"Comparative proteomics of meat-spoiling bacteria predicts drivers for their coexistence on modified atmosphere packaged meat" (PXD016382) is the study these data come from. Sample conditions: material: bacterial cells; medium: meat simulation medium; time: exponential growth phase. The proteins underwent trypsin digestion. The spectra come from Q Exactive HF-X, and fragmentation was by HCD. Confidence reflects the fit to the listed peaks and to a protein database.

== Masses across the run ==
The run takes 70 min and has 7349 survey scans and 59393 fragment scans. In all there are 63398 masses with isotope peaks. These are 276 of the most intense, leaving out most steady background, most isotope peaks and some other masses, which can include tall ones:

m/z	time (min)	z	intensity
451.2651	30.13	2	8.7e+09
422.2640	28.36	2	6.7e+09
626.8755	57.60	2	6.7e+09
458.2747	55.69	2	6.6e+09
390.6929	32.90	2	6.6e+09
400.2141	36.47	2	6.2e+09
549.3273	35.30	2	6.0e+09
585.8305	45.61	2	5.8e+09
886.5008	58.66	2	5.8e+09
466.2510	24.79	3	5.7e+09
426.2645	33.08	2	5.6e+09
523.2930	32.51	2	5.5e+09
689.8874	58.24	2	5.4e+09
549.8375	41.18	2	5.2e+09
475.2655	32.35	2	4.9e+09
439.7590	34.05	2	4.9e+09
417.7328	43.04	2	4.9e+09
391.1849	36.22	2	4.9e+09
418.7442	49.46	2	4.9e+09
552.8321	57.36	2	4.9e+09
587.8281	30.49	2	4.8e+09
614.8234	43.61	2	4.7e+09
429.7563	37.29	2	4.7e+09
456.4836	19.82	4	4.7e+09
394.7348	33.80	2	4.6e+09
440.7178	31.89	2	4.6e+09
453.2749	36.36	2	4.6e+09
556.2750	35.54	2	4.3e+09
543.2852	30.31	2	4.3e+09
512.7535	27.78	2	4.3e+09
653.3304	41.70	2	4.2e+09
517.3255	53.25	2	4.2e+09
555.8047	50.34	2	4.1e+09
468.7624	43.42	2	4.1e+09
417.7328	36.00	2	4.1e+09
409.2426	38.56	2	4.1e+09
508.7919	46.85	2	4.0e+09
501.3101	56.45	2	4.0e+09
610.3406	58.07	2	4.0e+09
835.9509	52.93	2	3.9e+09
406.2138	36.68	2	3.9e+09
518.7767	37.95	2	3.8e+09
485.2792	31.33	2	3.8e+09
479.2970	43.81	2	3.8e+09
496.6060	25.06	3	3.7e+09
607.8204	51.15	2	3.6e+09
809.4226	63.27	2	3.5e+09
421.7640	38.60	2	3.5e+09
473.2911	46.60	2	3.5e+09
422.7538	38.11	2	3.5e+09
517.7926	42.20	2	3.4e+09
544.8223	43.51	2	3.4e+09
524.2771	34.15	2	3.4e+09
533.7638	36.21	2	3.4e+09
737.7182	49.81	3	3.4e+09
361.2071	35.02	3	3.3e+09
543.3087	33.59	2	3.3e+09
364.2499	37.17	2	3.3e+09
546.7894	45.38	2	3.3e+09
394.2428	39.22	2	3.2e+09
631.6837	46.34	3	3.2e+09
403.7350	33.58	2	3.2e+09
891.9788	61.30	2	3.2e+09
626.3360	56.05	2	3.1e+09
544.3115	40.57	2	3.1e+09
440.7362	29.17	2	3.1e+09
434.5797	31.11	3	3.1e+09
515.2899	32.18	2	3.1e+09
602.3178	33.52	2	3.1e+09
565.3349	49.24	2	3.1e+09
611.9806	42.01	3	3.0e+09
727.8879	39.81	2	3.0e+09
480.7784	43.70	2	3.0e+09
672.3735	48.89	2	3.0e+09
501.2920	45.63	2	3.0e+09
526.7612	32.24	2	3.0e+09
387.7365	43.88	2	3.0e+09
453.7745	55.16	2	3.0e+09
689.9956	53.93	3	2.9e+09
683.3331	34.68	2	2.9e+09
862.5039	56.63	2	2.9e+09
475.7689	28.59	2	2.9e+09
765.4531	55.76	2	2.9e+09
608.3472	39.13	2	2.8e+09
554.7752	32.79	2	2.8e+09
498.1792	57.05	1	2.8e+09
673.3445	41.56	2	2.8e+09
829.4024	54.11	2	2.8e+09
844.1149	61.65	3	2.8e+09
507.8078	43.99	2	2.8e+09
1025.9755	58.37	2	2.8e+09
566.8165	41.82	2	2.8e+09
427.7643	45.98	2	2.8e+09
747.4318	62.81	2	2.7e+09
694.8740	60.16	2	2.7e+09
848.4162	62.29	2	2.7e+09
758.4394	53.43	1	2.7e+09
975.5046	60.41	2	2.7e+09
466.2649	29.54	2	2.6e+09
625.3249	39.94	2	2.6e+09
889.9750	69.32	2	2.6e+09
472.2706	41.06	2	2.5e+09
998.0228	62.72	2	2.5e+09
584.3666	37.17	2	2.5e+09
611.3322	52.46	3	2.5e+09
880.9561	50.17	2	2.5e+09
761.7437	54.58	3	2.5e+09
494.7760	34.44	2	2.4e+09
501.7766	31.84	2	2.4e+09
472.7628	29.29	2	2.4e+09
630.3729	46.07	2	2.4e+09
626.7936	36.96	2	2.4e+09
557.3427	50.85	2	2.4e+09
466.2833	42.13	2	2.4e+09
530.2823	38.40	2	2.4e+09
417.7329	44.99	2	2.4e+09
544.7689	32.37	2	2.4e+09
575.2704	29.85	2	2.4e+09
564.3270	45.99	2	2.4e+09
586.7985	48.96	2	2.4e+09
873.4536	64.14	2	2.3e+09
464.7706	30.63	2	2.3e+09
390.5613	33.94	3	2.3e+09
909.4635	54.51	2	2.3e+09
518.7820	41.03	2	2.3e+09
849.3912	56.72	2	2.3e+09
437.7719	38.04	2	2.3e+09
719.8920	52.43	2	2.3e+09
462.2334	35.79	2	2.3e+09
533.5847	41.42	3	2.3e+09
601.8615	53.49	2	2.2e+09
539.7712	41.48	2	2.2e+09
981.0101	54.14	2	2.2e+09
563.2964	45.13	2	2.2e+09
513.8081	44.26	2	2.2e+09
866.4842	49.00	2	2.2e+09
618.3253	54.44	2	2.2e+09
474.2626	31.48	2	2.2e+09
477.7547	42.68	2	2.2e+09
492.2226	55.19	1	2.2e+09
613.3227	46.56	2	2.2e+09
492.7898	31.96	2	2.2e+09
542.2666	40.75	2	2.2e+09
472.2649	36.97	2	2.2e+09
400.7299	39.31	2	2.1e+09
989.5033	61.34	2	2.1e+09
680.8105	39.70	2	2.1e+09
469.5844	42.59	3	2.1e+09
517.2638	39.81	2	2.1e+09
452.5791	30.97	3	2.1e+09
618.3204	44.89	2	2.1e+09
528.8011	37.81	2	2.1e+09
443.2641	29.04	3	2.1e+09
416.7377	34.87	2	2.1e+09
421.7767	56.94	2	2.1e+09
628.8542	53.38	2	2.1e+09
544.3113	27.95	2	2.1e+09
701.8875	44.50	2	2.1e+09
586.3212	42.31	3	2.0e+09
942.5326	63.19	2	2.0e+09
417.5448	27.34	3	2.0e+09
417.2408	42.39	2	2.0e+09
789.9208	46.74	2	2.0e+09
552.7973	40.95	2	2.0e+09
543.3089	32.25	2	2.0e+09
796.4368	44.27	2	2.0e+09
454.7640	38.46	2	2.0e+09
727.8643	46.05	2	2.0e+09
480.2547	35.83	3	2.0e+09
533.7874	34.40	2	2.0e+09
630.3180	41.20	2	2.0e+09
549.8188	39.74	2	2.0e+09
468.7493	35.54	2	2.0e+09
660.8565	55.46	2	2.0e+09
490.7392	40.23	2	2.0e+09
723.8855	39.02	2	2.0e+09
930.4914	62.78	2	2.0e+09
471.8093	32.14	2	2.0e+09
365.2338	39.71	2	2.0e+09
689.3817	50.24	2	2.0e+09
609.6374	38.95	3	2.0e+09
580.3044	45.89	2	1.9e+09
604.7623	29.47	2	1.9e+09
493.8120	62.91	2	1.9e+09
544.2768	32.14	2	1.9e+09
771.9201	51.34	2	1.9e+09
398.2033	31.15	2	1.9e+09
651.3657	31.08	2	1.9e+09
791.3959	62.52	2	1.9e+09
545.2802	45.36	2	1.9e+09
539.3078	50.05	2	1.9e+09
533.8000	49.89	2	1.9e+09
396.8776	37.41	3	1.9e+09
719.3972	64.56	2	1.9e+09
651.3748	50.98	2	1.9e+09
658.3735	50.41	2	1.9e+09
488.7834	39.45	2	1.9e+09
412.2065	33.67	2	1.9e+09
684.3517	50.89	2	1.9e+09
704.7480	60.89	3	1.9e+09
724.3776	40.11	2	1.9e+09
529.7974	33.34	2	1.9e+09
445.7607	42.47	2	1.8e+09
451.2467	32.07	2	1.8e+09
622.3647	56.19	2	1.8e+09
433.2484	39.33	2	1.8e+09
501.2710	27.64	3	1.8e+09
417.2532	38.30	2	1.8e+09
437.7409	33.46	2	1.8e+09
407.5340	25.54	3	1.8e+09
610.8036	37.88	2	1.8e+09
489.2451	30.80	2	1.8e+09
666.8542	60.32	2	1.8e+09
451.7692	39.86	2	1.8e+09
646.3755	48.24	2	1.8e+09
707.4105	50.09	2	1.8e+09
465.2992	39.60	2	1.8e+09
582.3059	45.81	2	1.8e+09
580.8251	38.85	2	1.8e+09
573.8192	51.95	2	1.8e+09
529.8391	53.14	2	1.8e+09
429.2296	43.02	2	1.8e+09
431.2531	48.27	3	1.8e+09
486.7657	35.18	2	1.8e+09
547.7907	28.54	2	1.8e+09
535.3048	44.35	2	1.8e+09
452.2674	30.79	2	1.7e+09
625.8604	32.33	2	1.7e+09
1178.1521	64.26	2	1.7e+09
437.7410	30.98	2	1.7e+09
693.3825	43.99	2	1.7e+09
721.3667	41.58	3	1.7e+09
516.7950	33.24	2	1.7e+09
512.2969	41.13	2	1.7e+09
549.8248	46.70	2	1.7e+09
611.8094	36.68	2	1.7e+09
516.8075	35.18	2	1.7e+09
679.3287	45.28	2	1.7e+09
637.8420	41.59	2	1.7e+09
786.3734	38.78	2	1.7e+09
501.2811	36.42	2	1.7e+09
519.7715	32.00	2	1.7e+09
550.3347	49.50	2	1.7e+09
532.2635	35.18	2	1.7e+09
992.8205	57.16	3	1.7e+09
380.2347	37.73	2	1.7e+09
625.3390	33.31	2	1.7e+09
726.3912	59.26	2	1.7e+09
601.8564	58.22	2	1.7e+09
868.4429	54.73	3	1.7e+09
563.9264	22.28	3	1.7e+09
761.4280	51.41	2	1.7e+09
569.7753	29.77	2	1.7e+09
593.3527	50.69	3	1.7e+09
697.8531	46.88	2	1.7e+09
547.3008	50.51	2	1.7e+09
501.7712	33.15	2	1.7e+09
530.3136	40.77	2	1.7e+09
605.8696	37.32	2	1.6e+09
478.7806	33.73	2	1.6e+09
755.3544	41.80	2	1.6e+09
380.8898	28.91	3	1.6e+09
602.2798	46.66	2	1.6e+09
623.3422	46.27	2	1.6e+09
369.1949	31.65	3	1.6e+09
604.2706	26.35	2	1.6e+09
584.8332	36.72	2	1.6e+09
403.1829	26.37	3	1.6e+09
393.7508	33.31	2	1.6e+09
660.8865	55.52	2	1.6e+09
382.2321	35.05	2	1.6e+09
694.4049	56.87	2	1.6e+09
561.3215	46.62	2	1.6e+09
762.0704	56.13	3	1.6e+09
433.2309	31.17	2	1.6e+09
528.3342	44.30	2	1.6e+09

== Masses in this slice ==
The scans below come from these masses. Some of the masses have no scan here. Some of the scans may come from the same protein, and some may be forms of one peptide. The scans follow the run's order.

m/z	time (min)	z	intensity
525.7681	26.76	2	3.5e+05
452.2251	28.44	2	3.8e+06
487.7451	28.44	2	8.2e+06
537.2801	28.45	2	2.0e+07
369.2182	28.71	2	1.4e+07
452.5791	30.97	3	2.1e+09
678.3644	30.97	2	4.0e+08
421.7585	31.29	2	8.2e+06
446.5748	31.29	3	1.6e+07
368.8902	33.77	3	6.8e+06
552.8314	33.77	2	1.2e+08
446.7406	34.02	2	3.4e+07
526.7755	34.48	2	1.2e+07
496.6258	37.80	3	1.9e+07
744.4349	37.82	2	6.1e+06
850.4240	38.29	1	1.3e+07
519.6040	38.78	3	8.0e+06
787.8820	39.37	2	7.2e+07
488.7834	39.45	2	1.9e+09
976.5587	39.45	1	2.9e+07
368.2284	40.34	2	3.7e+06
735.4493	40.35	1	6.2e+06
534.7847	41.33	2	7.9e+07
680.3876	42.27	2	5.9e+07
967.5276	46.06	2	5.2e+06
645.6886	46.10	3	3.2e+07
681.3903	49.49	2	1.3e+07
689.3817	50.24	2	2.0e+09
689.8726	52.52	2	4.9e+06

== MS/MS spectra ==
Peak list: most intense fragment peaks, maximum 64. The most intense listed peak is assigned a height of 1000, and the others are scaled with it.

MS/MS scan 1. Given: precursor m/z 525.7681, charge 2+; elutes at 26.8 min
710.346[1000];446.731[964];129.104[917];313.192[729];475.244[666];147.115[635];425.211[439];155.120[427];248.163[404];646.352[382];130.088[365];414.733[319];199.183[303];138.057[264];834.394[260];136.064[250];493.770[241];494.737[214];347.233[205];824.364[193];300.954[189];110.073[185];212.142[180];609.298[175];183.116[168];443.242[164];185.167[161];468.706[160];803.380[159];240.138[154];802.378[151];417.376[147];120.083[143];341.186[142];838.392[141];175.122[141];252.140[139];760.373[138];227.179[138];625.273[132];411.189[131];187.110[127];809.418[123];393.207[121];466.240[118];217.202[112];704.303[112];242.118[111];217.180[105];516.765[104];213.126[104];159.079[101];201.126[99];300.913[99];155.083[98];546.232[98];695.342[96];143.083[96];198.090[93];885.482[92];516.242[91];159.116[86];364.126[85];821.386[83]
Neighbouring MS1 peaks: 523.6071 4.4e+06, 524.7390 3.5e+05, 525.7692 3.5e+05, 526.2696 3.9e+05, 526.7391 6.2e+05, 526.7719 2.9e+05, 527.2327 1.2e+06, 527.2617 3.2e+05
Fragment ions: 147.115 y1 | 248.163 y2 | 347.233 y3 | 609.298 y5 | 710.346 y6 | 809.418 y7 | 446.731 y8^2+ | 475.244 y9^2+ | 159.079 b2 | 242.118 b3 | 341.186 b4 | 704.303 b7 | 129.104 y1-18 | 130.088 y1-17 | 646.352 y6-64 | 414.733 y8-64^2+ | 885.482 y9-64 | 443.242 y9-64^2+ | 466.240 y9-18^2+ | 313.192 a4 | 493.770 precursor-64^2+ | 516.765 precursor-18^2+ | 240.138 internal GT[-18.0106]V
Peptide: TGT[-18.0106]VTM[+15.9949]DVTK
Confidence: 85%
Runners-up: nothing close

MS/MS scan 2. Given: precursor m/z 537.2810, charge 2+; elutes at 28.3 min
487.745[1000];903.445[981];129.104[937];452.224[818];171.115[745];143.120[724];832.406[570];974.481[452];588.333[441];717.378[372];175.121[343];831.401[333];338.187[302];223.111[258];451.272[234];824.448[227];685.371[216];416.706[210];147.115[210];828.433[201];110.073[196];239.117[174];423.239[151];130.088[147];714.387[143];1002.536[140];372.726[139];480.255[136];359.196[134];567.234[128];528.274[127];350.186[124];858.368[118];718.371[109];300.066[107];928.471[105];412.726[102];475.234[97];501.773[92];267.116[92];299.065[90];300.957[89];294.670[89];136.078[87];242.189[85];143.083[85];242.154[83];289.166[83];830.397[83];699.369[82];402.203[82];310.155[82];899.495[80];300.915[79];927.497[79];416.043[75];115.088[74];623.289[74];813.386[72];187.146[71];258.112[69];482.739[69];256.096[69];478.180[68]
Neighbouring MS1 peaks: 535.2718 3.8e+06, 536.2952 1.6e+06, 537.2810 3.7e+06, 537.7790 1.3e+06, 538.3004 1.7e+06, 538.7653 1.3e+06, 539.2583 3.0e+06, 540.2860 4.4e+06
Fragment ions: 175.121 y1 | 338.187 y2 | 451.272 y3 | 588.333 y4 | 294.670 y4^2+ | 717.378 y5 | 359.196 y5^2+ | 832.406 y6 | 416.706 y6^2+ | 903.445 y7 | 452.224 y7^2+ | 974.481 y8 | 487.745 y8^2+ | 171.115 b2 | 242.154 b3 | 623.289 b6 | 699.369 y5-18 | 350.186 y5-18^2+ | 143.120 a2 | 528.274 precursor-18^2+ | 115.088 internal AA-28 | 143.083 internal AA | 258.112 internal AAD | 110.073 imm H | 136.078 imm Y
Peptide: VAADEHIYR
Confidence: 99%
Runners-up: nothing close

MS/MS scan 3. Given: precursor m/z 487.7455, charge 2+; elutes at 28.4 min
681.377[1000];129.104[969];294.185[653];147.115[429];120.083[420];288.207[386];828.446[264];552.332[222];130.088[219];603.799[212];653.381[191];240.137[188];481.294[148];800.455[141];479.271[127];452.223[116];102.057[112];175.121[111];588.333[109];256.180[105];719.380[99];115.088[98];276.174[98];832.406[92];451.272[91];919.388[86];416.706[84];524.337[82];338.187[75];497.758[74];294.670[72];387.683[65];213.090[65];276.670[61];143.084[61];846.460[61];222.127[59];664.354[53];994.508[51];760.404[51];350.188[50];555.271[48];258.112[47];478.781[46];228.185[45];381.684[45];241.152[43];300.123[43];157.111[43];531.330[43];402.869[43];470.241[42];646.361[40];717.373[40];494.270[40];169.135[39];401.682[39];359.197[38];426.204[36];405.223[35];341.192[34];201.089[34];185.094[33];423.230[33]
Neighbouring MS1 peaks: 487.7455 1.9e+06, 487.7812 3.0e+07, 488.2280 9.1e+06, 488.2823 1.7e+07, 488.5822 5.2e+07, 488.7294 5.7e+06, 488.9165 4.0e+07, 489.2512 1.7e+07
Against scan 2, the neutral mass is about 99.07 Da lighter. The two peak together, so the shorter may have broken off the longer in the ion source. Shared peaks include scan 2's y2, y3, y4, y4^2+, y5, y6, y6^2+ and y7^2+. Moved by the same mass: scan 2's b3 to 143.084 (b2 here).
Fragment ions: 175.121 y1 | 338.187 y2 | 451.272 y3 | 588.333 y4 | 294.670 y4^2+ | 717.373 y5 | 832.406 y6 | 416.706 y6^2+ | 452.223 y7^2+ | 143.084 b2 | 258.112 b3 | 157.111 y1-18 | 350.188 y5-18^2+ | 115.088 a2 | 102.057 imm E
Peptide: AADEHIYR
Confidence: 90%
Runners-up: nothing close

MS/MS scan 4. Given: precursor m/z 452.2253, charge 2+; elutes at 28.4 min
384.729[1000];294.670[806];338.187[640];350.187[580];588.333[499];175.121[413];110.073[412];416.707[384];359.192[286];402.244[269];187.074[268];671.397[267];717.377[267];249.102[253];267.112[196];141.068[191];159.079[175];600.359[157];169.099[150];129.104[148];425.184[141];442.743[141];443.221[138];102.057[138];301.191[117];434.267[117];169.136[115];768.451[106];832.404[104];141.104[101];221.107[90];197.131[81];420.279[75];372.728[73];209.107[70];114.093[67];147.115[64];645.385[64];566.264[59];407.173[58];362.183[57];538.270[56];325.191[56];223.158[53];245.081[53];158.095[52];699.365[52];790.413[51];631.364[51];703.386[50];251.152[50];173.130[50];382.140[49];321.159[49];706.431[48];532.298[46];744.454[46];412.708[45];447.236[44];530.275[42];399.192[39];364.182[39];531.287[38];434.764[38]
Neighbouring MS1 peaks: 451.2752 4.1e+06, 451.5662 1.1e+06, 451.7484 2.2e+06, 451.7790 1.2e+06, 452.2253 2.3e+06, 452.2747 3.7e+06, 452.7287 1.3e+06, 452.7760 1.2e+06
Compared with scan 3, this peptide measures about 71.04 Da lighter. The two peak together, so the shorter may have broken off the longer in the ion source. Shared peaks include scan 3's y1, y2, y4, y4^2+, y5, y6 and y6^2+. Shifted by that mass: scan 3's b3 to 187.074 (b2 here).
Fragment ions: 175.121 y1 | 338.187 y2 | 588.333 y4 | 294.670 y4^2+ | 717.377 y5 | 359.192 y5^2+ | 832.404 y6 | 416.707 y6^2+ | 187.074 b2 | 566.264 b5 | 158.095 y1-17 | 321.159 y2-17 | 699.365 y5-18 | 350.187 y5-18^2+ | 159.079 a2 | 538.270 a5 | 443.221 precursor-18^2+ | 223.158 internal HI-28 | 245.081 internal DE | 249.102 internal EH-18 | 251.152 internal HI | 267.112 internal EH | 382.140 internal DEH | 102.057 imm E | 110.073 imm H
Peptide: ADEHIYR
Confidence: 95%
Runners-up: nothing close

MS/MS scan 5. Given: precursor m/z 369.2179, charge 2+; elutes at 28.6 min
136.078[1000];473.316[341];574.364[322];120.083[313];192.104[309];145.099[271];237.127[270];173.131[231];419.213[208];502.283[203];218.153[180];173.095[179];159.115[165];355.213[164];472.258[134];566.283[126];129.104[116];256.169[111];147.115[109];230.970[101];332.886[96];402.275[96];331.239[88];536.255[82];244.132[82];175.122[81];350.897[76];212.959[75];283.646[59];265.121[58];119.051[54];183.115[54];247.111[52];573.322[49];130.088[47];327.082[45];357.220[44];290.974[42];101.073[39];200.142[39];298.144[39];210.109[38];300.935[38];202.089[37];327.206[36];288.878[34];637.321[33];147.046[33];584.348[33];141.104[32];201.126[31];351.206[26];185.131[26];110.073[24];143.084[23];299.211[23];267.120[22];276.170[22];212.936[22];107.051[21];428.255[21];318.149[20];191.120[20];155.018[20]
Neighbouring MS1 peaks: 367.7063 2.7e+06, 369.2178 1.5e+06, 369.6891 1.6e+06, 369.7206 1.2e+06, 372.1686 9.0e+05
Fragment ions: 147.115 y1 | 218.153 y2 | 331.239 y3 | 402.275 y4 | 473.316 y5 | 574.364 y6 | 265.121 b2 | 129.104 y1-18 | 130.088 y1-17 | 200.142 y2-18 | 201.126 y2-17 | 247.111 b2-18 | 318.149 b3-18 | 237.127 a2 | 244.132 internal TAA | 256.169 internal AAL | 327.206 internal AALA | 357.220 internal TAAL | 136.078 imm Y
Peptide: YTAALAK
Confidence: 99%
Runners-up: nothing close

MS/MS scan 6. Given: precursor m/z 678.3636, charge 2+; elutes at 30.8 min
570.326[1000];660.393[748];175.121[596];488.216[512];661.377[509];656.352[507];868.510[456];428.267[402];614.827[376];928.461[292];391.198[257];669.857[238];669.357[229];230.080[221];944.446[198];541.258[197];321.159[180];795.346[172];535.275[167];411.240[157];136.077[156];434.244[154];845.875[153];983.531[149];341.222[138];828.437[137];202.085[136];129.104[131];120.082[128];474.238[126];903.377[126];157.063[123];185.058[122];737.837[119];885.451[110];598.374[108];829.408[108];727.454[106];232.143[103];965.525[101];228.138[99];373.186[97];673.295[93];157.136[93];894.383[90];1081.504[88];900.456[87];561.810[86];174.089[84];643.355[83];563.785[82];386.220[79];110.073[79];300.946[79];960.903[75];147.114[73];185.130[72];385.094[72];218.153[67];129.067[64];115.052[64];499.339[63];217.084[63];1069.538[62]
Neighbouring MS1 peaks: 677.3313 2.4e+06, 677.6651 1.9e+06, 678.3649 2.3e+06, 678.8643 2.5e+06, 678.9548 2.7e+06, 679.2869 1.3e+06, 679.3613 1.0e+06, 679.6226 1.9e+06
Fragment ions: 175.121 y1 | 232.143 y2 | 428.267 y4 | 598.374 y6 | 868.510 y9 | 983.531 y10 | 570.326 y11^2+ | 217.084 b2 | 373.186 b3 | 488.216 b4 | 928.461 b9 | 411.240 y4-17 | 965.525 y10-18 | 561.810 y11-17^2+ | 669.357 precursor-18^2+ | 669.857 precursor-17^2+
Peptide: TDRDGNVAVPVGR
Confidence: 99%
Runners-up: nothing close

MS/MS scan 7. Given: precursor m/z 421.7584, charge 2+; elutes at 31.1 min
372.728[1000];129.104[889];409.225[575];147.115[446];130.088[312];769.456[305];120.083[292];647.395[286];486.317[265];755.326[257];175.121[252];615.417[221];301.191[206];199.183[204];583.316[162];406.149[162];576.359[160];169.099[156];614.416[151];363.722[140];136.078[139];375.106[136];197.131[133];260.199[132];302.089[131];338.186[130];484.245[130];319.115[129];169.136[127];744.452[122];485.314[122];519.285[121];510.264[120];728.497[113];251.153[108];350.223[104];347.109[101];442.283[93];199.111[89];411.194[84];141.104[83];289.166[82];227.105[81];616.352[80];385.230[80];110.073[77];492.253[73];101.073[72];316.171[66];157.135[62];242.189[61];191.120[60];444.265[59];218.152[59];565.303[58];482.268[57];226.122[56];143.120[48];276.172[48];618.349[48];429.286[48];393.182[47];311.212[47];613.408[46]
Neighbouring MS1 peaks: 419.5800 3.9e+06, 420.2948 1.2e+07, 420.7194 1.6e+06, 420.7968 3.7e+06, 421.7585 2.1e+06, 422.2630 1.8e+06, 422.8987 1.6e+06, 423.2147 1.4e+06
Fragment ions: 147.115 y1 | 260.199 y2 | 197.131 b2 | 484.245 b5 | 583.316 b6 | 129.104 y1-18 | 130.088 y1-17 | 242.189 y2-18 | 565.303 b6-18 | 169.136 a2
Peptide: T[-18.0106]IADTVLK
Confidence: 35%
Runners-up: nothing close

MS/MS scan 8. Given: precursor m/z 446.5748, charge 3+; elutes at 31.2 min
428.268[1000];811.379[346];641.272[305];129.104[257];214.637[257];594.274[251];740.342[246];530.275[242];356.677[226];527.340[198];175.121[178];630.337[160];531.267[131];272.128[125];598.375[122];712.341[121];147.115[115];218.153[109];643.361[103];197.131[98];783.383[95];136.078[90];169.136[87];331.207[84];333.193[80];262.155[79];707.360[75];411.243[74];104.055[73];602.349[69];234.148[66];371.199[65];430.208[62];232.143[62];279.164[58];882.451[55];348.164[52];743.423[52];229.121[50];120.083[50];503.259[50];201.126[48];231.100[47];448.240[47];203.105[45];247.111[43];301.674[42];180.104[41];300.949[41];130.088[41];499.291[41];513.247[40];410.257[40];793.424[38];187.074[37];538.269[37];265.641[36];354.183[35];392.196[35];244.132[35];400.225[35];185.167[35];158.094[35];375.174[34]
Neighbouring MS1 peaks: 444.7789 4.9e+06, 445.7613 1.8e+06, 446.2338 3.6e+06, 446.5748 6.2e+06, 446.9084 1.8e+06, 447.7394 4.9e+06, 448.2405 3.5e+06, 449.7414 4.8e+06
Fragment ions: 175.121 y1 | 232.143 y2 | 428.268 y4 | 214.637 y4^2+ | 527.340 y5 | 598.375 y6 | 641.272 b6 | 740.342 b7 | 811.379 b8 | 158.094 y1-17 | 410.257 y4-18 | 411.243 y4-17 | 783.383 a8 | 169.136 internal VP-28 | 197.131 internal VP
Peptide: TD[-18.0106]RDGNVAVPVGR
Confidence: 30%
Runners-up: TDRD[-18.0106]GNVAVPVGR, probability 30%; T[-18.0106]DRDGNVAVPVGR, probability 30%
The doubt is over which residue is modified.

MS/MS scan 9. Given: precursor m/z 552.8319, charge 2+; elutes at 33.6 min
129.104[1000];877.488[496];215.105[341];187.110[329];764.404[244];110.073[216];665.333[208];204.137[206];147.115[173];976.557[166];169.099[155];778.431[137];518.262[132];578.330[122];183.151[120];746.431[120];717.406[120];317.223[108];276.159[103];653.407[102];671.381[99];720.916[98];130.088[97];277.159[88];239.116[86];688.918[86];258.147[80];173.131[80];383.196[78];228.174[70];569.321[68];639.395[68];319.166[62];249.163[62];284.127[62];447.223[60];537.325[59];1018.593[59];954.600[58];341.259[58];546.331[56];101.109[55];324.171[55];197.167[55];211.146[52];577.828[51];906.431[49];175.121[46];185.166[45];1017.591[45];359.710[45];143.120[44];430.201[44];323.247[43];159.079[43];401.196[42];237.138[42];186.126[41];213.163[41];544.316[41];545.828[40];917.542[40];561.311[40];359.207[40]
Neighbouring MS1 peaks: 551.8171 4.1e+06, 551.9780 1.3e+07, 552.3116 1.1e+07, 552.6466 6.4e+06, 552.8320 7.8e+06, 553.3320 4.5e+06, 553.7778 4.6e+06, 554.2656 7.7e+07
Fragment ions: 147.115 y1 | 319.166 y3 | 447.223 y4 | 518.262 y5 | 665.333 y6 | 764.404 y7 | 877.488 y8 | 976.557 y9 | 228.174 b2 | 341.259 b3 | 129.104 y1-18 | 130.088 y1-17 | 430.201 y4-17 | 211.146 b2-17 | 323.247 b3-18 | 101.109 a1 | 544.316 precursor-17^2+
Peptide: KVIVFAQGDK
Confidence: 95%
Runners-up: nothing close

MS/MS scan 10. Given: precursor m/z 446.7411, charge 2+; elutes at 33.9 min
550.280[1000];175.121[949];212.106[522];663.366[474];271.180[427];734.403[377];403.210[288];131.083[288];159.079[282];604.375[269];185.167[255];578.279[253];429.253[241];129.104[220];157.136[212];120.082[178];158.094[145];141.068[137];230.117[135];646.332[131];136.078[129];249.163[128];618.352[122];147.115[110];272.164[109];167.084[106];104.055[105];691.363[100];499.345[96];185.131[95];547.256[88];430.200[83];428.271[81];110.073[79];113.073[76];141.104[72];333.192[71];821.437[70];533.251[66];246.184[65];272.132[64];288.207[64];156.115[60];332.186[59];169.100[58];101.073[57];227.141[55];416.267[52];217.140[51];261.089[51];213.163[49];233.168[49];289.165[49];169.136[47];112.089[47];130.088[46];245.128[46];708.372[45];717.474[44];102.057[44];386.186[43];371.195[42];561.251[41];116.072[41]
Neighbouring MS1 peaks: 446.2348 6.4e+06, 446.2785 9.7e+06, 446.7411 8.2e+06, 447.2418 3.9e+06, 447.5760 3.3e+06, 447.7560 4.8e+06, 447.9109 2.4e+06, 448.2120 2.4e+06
Fragment ions: no ion series assigned
Peptide: not identified

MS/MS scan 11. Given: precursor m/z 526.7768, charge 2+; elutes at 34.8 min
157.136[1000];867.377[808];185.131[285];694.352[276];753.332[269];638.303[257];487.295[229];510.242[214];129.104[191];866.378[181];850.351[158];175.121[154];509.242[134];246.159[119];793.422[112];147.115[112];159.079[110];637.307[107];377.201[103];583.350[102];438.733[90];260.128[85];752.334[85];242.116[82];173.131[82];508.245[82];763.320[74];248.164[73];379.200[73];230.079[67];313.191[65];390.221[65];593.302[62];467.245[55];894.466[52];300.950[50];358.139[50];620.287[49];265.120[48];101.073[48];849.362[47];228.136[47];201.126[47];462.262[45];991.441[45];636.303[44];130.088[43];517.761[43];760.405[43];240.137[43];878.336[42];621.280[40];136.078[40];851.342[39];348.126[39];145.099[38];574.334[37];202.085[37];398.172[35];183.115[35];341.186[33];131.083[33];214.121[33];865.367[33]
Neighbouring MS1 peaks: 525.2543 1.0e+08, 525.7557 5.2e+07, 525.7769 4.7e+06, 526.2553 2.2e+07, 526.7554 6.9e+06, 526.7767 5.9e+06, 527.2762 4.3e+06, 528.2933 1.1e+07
Compared with scan 1, the neutral mass is about 2.02 Da heavier. Shared peaks include scan 1's b2, y1 and y2.
Fragment ions: 147.115 y1 | 248.164 y2 | 462.262 y4 | 593.302 y5 | 694.352 y6 | 793.422 y7 | 894.466 y8 | 159.079 b2 | 260.128 b3 | 129.104 y1-18 | 130.088 y1-17 | 438.733 y8-18^2+ | 467.245 y9-18^2+ | 242.116 b3-18 | 341.186 b4-18 | 131.083 a2
Peptide: TGTVTMDVTK
Confidence: 99%
Runners-up: nothing close

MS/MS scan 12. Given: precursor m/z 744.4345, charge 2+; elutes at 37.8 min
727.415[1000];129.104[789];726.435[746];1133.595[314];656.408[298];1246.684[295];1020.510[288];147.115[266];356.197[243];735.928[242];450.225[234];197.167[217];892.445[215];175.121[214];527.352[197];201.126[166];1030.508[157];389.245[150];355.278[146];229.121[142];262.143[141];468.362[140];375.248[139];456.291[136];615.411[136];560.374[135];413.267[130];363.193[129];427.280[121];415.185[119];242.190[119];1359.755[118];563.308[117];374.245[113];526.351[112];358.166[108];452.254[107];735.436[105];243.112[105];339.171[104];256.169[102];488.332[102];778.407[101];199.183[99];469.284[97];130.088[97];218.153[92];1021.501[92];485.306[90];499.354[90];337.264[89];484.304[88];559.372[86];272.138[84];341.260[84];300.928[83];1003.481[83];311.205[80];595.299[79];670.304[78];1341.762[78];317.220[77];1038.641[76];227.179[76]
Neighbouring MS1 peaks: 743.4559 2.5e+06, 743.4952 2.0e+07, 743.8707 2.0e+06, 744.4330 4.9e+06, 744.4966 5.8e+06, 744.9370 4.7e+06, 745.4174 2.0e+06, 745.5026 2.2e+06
Fragment ions: 147.115 y1 | 262.143 y2 | 363.193 y3 | 450.225 y4 | 563.308 y5 | 778.407 y7 | 892.445 y8 | 1020.510 y9 | 1133.595 y10 | 1246.684 y11 | 1359.755 y12 | 242.190 b2 | 355.278 b3 | 468.362 b4 | 1038.641 b9 | 1341.762 b12 | 129.104 y1-18 | 130.088 y1-17 | 1003.481 y9-17 | 337.264 b3-18 | 735.436 precursor-18^2+ | 735.928 precursor-17^2+ | 356.197 internal LQN | 469.284 internal LLQN
Peptide: KLLLQNSQLSTDK
Confidence: 99%
Runners-up: nothing close

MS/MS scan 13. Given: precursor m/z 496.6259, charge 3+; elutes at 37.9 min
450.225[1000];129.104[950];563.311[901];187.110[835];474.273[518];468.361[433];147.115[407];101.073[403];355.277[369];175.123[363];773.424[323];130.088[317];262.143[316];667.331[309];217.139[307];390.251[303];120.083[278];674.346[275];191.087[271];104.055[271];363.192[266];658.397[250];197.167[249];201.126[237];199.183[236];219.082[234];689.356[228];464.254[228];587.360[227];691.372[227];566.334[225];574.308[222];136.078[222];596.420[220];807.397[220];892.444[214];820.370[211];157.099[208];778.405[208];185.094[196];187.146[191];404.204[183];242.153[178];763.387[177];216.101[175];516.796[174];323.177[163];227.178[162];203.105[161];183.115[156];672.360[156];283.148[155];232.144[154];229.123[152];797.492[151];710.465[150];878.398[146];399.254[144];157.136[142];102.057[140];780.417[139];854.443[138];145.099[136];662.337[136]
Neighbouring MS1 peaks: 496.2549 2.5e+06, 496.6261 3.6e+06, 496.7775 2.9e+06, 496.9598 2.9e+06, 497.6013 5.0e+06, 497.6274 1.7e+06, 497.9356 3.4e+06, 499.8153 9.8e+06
The same neutral mass as scan 12, in a different charge state and at about the same time. Recurring here: scan 12's b4, y1, y2, y3, y4, y5, y7 and y8.
Fragment ions: 147.115 y1 | 262.143 y2 | 363.192 y3 | 450.225 y4 | 563.311 y5 | 691.372 y6 | 778.405 y7 | 892.444 y8 | 355.277 b3 | 468.361 b4 | 596.420 b5 | 710.465 b6 | 797.492 b7 | 399.254 b7^2+ | 129.104 y1-18 | 130.088 y1-17 | 674.346 y6-17 | 390.251 b7-18^2+ | 101.073 imm Q
Peptide: KLLLQNSQLSTDK
Confidence: 99%
Runners-up: nothing close

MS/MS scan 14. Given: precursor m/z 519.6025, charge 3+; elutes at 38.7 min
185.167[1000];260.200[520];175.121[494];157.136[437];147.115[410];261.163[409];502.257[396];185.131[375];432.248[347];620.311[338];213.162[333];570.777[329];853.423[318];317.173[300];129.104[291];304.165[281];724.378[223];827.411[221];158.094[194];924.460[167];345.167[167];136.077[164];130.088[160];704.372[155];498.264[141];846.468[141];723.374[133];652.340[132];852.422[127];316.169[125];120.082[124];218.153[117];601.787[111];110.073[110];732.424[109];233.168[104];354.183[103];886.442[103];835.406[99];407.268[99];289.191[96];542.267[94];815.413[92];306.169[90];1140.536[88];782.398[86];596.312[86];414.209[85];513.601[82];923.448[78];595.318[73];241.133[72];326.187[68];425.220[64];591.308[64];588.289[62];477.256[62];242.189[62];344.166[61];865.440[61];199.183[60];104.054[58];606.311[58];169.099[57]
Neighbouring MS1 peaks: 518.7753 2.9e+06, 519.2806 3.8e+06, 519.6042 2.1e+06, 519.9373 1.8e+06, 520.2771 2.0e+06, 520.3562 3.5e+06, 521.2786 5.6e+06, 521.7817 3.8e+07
Fragment ions: 175.121 y1 | 601.787 y10^2+ | 853.423 b7 | 924.460 b8 | 158.094 y1-17 | 344.166 y6-17^2+ | 835.406 b7-18 | 513.601 precursor-18^3+ | 104.054 imm M | 110.073 imm H
Peptide: QLLMETHATEEVR
Confidence: 85%
Runners-up: nothing close

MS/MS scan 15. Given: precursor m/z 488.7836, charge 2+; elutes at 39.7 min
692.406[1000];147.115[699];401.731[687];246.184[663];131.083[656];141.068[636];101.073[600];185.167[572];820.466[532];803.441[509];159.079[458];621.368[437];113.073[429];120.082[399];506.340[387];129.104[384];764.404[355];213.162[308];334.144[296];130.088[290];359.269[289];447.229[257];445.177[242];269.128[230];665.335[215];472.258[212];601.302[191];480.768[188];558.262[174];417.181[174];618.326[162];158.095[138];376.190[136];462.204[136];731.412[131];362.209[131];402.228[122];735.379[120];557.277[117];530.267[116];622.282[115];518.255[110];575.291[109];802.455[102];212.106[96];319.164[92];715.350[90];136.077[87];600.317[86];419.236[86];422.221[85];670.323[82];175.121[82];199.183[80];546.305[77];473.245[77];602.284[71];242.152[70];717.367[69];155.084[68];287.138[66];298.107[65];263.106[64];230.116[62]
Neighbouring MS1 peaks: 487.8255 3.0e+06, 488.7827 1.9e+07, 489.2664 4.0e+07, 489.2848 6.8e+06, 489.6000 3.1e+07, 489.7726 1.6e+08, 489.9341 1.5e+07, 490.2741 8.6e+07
Relative to scan 9, this peptide measures about 128.10 Da lighter. Recurring here: that scan's y1, y3, y4, y6 and y7. Moved by the same mass: scan 9's b3 to 213.162 (b2 here).
Fragment ions: 147.115 y1 | 319.164 y3 | 447.229 y4 | 665.335 y6 | 764.404 y7 | 213.162 b2 | 129.104 y1-18 | 130.088 y1-17 | 185.167 a2 | 101.073 imm Q | 120.082 imm F
Peptide: VIVFAQGDK
Confidence: 99%
Runners-up: nothing close
Apparently also in the isolation window: GTQADFIVK (2+), giving 159.079 b2 | 246.184 y2 | 287.138 b3 | 359.269 y3 | 506.340 y4 | 621.368 y5 | 692.406 y6 | 820.466 y7

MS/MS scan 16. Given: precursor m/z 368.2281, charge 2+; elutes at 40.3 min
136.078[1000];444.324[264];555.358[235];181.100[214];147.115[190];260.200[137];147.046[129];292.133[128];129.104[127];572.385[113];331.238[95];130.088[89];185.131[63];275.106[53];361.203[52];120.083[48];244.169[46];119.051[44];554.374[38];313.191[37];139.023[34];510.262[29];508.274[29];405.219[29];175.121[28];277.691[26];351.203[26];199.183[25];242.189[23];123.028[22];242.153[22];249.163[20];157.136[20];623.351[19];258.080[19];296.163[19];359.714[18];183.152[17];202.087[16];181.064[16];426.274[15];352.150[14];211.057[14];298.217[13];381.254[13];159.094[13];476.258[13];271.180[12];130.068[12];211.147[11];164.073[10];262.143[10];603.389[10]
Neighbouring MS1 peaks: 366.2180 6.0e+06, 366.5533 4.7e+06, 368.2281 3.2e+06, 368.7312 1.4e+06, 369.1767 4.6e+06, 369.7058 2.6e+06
Fragment ions: 147.115 y1 | 260.200 y2 | 331.238 y3 | 444.324 y4 | 292.133 b3 | 405.219 b4 | 476.258 b5 | 129.104 y1-18 | 130.088 y1-17 | 242.189 y2-18 | 359.714 precursor-17^2+ | 157.136 internal LA-28 | 185.131 internal LA | 298.217 internal LAL | 136.078 imm Y
Peptide: AGYLALK
Confidence: 95%
Runners-up: nothing close

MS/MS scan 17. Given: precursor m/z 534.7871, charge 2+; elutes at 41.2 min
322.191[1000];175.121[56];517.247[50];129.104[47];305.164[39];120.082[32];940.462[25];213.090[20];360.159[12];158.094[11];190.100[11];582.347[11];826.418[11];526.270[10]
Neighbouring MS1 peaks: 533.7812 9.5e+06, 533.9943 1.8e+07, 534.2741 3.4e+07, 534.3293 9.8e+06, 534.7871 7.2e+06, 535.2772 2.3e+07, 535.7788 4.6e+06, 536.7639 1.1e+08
Fragment ions: 175.121 y1 | 322.191 y2 | 582.347 y4 | 826.418 y6 | 940.462 y7 | 158.094 y1-17 | 305.164 y2-17 | 526.270 precursor-17^2+ | 120.082 imm F
Peptide: KNEDFIFR
Confidence: 99%
Runners-up: nothing close

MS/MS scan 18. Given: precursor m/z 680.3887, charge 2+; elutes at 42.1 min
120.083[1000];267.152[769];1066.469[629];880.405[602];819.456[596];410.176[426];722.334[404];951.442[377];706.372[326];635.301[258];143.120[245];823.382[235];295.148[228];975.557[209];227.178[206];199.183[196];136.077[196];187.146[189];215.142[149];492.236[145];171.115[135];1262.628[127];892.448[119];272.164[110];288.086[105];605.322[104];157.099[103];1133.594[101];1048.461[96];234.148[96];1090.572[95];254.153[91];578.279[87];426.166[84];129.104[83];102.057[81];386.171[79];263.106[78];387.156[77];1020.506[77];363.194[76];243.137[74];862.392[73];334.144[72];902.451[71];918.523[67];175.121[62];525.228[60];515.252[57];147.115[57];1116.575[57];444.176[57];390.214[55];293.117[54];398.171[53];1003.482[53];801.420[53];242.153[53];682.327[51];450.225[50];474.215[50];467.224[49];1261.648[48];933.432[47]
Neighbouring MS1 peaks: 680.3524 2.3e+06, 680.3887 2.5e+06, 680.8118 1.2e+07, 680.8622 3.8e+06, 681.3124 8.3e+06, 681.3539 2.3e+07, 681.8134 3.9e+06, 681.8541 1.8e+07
Relative to scan 12, this peptide measures about 128.09 Da lighter. Recurring here: scan 12's y1, y3, y4, y8, y9 and y10.
Fragment ions: 147.115 y1 | 363.194 y3 | 450.225 y4 | 892.448 y8 | 1020.506 y9 | 1133.594 y10 | 227.178 b2 | 129.104 y1-18 | 1003.482 y9-17 | 1116.575 y10-17 | 199.183 a2
Peptide: LLLQNSQLSTDK
Confidence: 90%
Runners-up: nothing close
Apparently also in the isolation window: FFDAGTSGGMSGAR (2+), giving 175.121 y1 | 295.148 b2 | 390.214 y4 | 410.176 b3 | 578.279 y6 | 635.301 y7 | 722.334 y8 | 823.382 y9 | 880.405 y10 | 951.442 y11 | 1066.469 y12

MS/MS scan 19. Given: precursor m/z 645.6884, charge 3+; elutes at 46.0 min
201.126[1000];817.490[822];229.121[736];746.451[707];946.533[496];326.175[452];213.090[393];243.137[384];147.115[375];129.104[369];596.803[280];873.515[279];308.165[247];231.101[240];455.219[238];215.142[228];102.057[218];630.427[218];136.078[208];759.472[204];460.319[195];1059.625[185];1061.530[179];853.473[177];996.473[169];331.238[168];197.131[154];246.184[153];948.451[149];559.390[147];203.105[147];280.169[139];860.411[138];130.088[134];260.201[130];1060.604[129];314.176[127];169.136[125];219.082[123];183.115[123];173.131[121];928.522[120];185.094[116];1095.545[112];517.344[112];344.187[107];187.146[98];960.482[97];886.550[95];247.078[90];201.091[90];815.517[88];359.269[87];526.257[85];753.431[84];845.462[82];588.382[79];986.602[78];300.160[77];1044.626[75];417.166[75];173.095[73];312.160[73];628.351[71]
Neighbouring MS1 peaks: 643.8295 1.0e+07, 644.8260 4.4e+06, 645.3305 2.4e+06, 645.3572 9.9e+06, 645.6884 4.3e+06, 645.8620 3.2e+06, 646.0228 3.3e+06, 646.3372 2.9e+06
Fragment ions: 147.115 y1 | 246.184 y2 | 359.269 y3 | 460.319 y4 | 559.390 y5 | 630.427 y6 | 759.472 y7 | 873.515 y8 | 986.602 y9 | 753.431 y13^2+ | 853.473 y15^2+ | 229.121 b2 | 300.160 b3 | 948.451 b8 | 1061.530 b9 | 129.104 y1-18 | 130.088 y1-17 | 201.126 a2 | 102.057 imm E | 136.078 imm Y
Peptide: VEAEKNYNLNEAVTLVK via the M+1 peak
Confidence: 99%
Runners-up: nothing close

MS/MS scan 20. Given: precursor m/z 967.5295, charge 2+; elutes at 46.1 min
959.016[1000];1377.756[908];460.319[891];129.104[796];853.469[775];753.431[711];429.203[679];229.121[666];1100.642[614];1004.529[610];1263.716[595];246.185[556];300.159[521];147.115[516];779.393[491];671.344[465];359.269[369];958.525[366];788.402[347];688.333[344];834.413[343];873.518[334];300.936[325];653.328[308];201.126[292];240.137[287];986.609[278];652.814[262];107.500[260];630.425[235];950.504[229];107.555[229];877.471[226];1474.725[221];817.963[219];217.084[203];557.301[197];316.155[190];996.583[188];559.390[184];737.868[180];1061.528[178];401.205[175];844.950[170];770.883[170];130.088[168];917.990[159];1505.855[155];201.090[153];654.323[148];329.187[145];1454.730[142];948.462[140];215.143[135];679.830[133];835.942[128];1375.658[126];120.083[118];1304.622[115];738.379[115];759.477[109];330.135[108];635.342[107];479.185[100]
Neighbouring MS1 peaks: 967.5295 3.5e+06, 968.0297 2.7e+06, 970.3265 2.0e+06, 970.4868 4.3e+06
Fragment ions: 147.115 y1 | 246.185 y2 | 359.269 y3 | 460.319 y4 | 559.390 y5 | 630.425 y6 | 759.477 y7 | 873.518 y8 | 986.609 y9 | 1100.642 y10 | 1263.716 y11 | 1377.756 y12 | 1505.855 y13 | 753.431 y13^2+ | 817.963 y14^2+ | 853.469 y15^2+ | 917.990 y16^2+ | 229.121 b2 | 300.159 b3 | 429.203 b4 | 557.301 b5 | 671.344 b6 | 834.413 b7 | 948.462 b8 | 1061.528 b9 | 1304.622 b11 | 652.814 b11^2+ | 1375.658 b12 | 688.333 b12^2+ | 1474.725 b13 | 737.868 b13^2+ | 788.402 b14^2+ | 129.104 y1-18 | 130.088 y1-17 | 844.950 y15-17^2+ | 653.328 b6-18 | 654.323 b6-17 | 679.830 b12-17^2+ | 779.393 b14-18^2+ | 835.942 b15-18^2+ | 201.126 a2 | 401.205 a4 | 958.525 precursor-18^2+ | 959.016 precursor-17^2+ | 201.090 internal EA | 215.143 internal TL | 329.187 internal AEK | 330.135 internal EAE
Peptide: VEAEKNYNLNEAVTLVK
Confidence: 99%
Runners-up: nothing close

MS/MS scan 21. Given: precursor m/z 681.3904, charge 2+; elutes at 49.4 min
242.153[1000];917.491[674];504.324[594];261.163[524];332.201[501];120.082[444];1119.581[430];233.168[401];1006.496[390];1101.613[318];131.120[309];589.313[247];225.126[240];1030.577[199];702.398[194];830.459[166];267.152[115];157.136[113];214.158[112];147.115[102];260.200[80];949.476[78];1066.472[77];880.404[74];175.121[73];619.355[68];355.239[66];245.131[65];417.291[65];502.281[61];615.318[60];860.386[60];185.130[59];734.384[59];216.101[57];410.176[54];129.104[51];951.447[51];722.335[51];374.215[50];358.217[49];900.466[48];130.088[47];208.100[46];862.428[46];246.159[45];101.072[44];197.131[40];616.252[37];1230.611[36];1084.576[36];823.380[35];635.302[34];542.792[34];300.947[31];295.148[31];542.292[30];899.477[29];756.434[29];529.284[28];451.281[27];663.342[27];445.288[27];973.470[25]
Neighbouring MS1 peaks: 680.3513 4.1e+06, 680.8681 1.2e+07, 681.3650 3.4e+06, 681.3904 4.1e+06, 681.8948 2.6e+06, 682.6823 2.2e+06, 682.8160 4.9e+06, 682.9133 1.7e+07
Fragment ions: 175.121 y1 | 246.159 y2 | 374.215 y3 | 502.281 y4 | 589.313 y5 | 702.398 y6 | 830.459 y7 | 917.491 y8 | 1030.577 y9 | 1101.613 y10 | 261.163 b2 | 332.201 b3 | 445.288 b4 | 899.477 y8-18 | 900.466 y8-17 | 756.434 b7-17 | 233.168 a2 | 417.291 a4 | 157.136 internal LA-28 | 185.130 internal LA | 214.158 internal QL-28 | 216.101 internal SQ | 242.153 internal QL | 101.072 imm Q | 120.082 imm F
Peptide: FLAISQLSQQAR
Confidence: 99%
Runners-up: nothing close

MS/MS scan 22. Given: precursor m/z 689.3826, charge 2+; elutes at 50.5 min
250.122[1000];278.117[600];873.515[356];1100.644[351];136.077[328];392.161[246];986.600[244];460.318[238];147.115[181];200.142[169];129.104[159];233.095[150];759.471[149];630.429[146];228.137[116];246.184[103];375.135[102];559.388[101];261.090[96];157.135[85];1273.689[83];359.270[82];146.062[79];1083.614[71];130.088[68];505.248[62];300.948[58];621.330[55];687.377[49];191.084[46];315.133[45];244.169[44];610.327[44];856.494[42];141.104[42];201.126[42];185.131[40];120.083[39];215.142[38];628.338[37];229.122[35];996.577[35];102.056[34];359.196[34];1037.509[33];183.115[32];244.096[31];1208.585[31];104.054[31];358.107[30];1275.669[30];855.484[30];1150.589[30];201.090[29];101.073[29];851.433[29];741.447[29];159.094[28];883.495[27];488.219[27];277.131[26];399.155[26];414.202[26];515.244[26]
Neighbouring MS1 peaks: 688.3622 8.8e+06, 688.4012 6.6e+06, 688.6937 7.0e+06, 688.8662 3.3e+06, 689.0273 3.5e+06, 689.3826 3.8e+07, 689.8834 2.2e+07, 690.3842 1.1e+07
Against scan 20, the neutral mass is about 556.29 Da lighter. Shared peaks include that scan's y3, y4, y5, y6, y7, y8, y9 and y10. Shifted by that mass: that scan's b7 to 278.117 (b2 here), b8 to 392.161 (b3 here).
Fragment ions: 147.115 y1 | 246.184 y2 | 359.270 y3 | 460.318 y4 | 559.388 y5 | 630.429 y6 | 759.471 y7 | 873.515 y8 | 986.600 y9 | 1100.644 y10 | 278.117 b2 | 392.161 b3 | 505.248 b4 | 129.104 y1-18 | 130.088 y1-17 | 856.494 y8-17 | 1083.614 y10-17 | 261.090 b2-17 | 375.135 b3-17 | 488.219 b4-17 | 250.122 a2 | 183.115 internal VT-18 | 200.142 internal NL-28 | 201.090 internal EA | 201.126 internal VT | 215.142 internal TL | 228.137 internal NL | 244.096 internal NE | 315.133 internal NEA | 414.202 internal NEAV | 102.056 imm E | 136.077 imm Y
Peptide: NYNLNEAVTLVK
Confidence: 99%
Runners-up: nothing close

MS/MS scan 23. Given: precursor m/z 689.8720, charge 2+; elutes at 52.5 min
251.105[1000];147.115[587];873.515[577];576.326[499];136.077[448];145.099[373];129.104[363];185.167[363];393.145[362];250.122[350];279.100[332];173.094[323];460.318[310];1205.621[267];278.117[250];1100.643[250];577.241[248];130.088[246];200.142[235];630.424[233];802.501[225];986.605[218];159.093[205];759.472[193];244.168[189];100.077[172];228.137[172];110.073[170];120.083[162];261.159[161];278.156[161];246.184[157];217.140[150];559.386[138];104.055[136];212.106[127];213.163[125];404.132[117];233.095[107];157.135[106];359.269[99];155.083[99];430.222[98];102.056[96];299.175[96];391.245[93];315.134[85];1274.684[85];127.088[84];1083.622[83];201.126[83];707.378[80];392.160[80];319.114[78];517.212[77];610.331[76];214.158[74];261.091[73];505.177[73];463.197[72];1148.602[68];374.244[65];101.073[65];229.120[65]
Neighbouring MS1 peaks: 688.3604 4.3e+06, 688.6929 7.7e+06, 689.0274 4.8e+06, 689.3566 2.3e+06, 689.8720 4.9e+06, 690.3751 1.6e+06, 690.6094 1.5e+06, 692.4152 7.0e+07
Compared with scan 22, the neutral mass is about 0.98 Da heavier. Recurring here: scan 22's y3, y4, y5, y6, y7, y8, y9 and y10. Moved by the same mass: scan 22's b2 to 279.100, b3 to 393.145.
Fragment ions: 147.115 y1 | 246.184 y2 | 359.269 y3 | 460.318 y4 | 559.386 y5 | 630.424 y6 | 759.472 y7 | 873.515 y8 | 986.605 y9 | 1100.643 y10 | 279.100 b2 | 393.145 b3 | 129.104 y1-18 | 130.088 y1-17 | 1083.622 y10-17 | 261.091 b2-18 | 251.105 a2 | 185.167 internal LV-28 | 200.142 internal NL-28 | 201.126 internal VT | 213.163 internal LV | 228.137 internal NL | 250.122 internal YN-28 | 278.117 internal YN | 315.134 internal NEA | 102.056 imm E | 136.077 imm Y
Peptide: N[+0.9840]YNLNEAVTLVK
Confidence: 90%
Runners-up: NYN[+0.9840]LNEAVTLVK, probability 10%
The doubt is over which residue is modified.

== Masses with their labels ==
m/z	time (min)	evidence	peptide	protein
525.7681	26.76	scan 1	TGT[-18.0106]VTM[+15.9949]DVTK	rplA
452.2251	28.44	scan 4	ADEHIYR	tRNA-dihydrouridine synthase (A0ABM9V045)
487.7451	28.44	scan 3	AADEHIYR	tRNA-dihydrouridine synthase (A0ABM9V045)
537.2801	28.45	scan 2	VAADEHIYR	tRNA-dihydrouridine synthase (A0ABM9V045)
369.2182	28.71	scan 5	YTAALAK	rplA
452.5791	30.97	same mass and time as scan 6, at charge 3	TDRDGNVAVPVGR	rplA
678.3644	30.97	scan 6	TDRDGNVAVPVGR	rplA
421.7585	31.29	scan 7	T[-18.0106]IADTVLK (only a guess)	a variant or close relative of rplA, if the peptide is right
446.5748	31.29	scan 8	TD[-18.0106]RDGNVAVPVGR (site uncertain)	rplA
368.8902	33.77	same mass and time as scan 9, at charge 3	KVIVFAQGDK	rplA
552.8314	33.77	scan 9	KVIVFAQGDK	rplA
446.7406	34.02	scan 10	unknown	-
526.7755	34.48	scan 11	TGTVTMDVTK	rplA
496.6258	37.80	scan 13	KLLLQNSQLSTDK	DUF1129 domain-containing protein (A0A9Q3SYD5)
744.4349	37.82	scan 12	KLLLQNSQLSTDK	DUF1129 domain-containing protein (A0A9Q3SYD5)
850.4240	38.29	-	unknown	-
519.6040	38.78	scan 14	QLLMETHATEEVR	tRNA-dihydrouridine synthase (A0ABM9V045)
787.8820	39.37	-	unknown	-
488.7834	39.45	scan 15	VIVFAQGDK	rplA
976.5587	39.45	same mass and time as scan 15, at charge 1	VIVFAQGDK	rplA
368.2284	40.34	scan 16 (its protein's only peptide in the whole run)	AGYLALK	pheT (rests on one peptide)
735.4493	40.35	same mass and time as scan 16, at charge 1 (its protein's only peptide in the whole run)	AGYLALK	pheT (rests on one peptide)
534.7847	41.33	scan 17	KNEDFIFR	DUF1129 domain-containing protein (A0A9Q3SYD5)
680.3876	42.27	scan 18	LLLQNSQLSTDK	DUF1129 domain-containing protein (A0A9Q3SYD5)
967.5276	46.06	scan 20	VEAEKNYNLNEAVTLVK	rplA
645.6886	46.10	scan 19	VEAEKNYNLNEAVTLVK via the M+1 peak	rplA
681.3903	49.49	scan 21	FLAISQLSQQAR	DUF1129 domain-containing protein (A0A9Q3SYD5)
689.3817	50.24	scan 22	NYNLNEAVTLVK	rplA
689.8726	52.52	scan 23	N[+0.9840]YNLNEAVTLVK (site uncertain)	rplA

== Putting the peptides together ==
- Scans 1, 5, 6, 8, 9, 11, 15, 19, 20, 22 and 23: 7 peptides of Large ribosomal subunit protein uL1 (rplA, A0A9Q3XUK3). These scans cover residues 9-32, 75-84, 143-152 and 166-178 of its 230 residues. Scan 7 may belong here too.
- Scans 2, 3, 4 and 14: 4 peptides of tRNA-dihydrouridine synthase (C122C_1260, A0ABM9V045). These scans cover residues 317-329 and 343-351 of its 375 residues.
- Scans 12, 13, 17, 18 and 21: 4 peptides of DUF1129 domain-containing protein (C122C_0778, A0A9Q3SYD5). These scans cover residues 11-18, 21-33 and 215-226 of its 234 residues.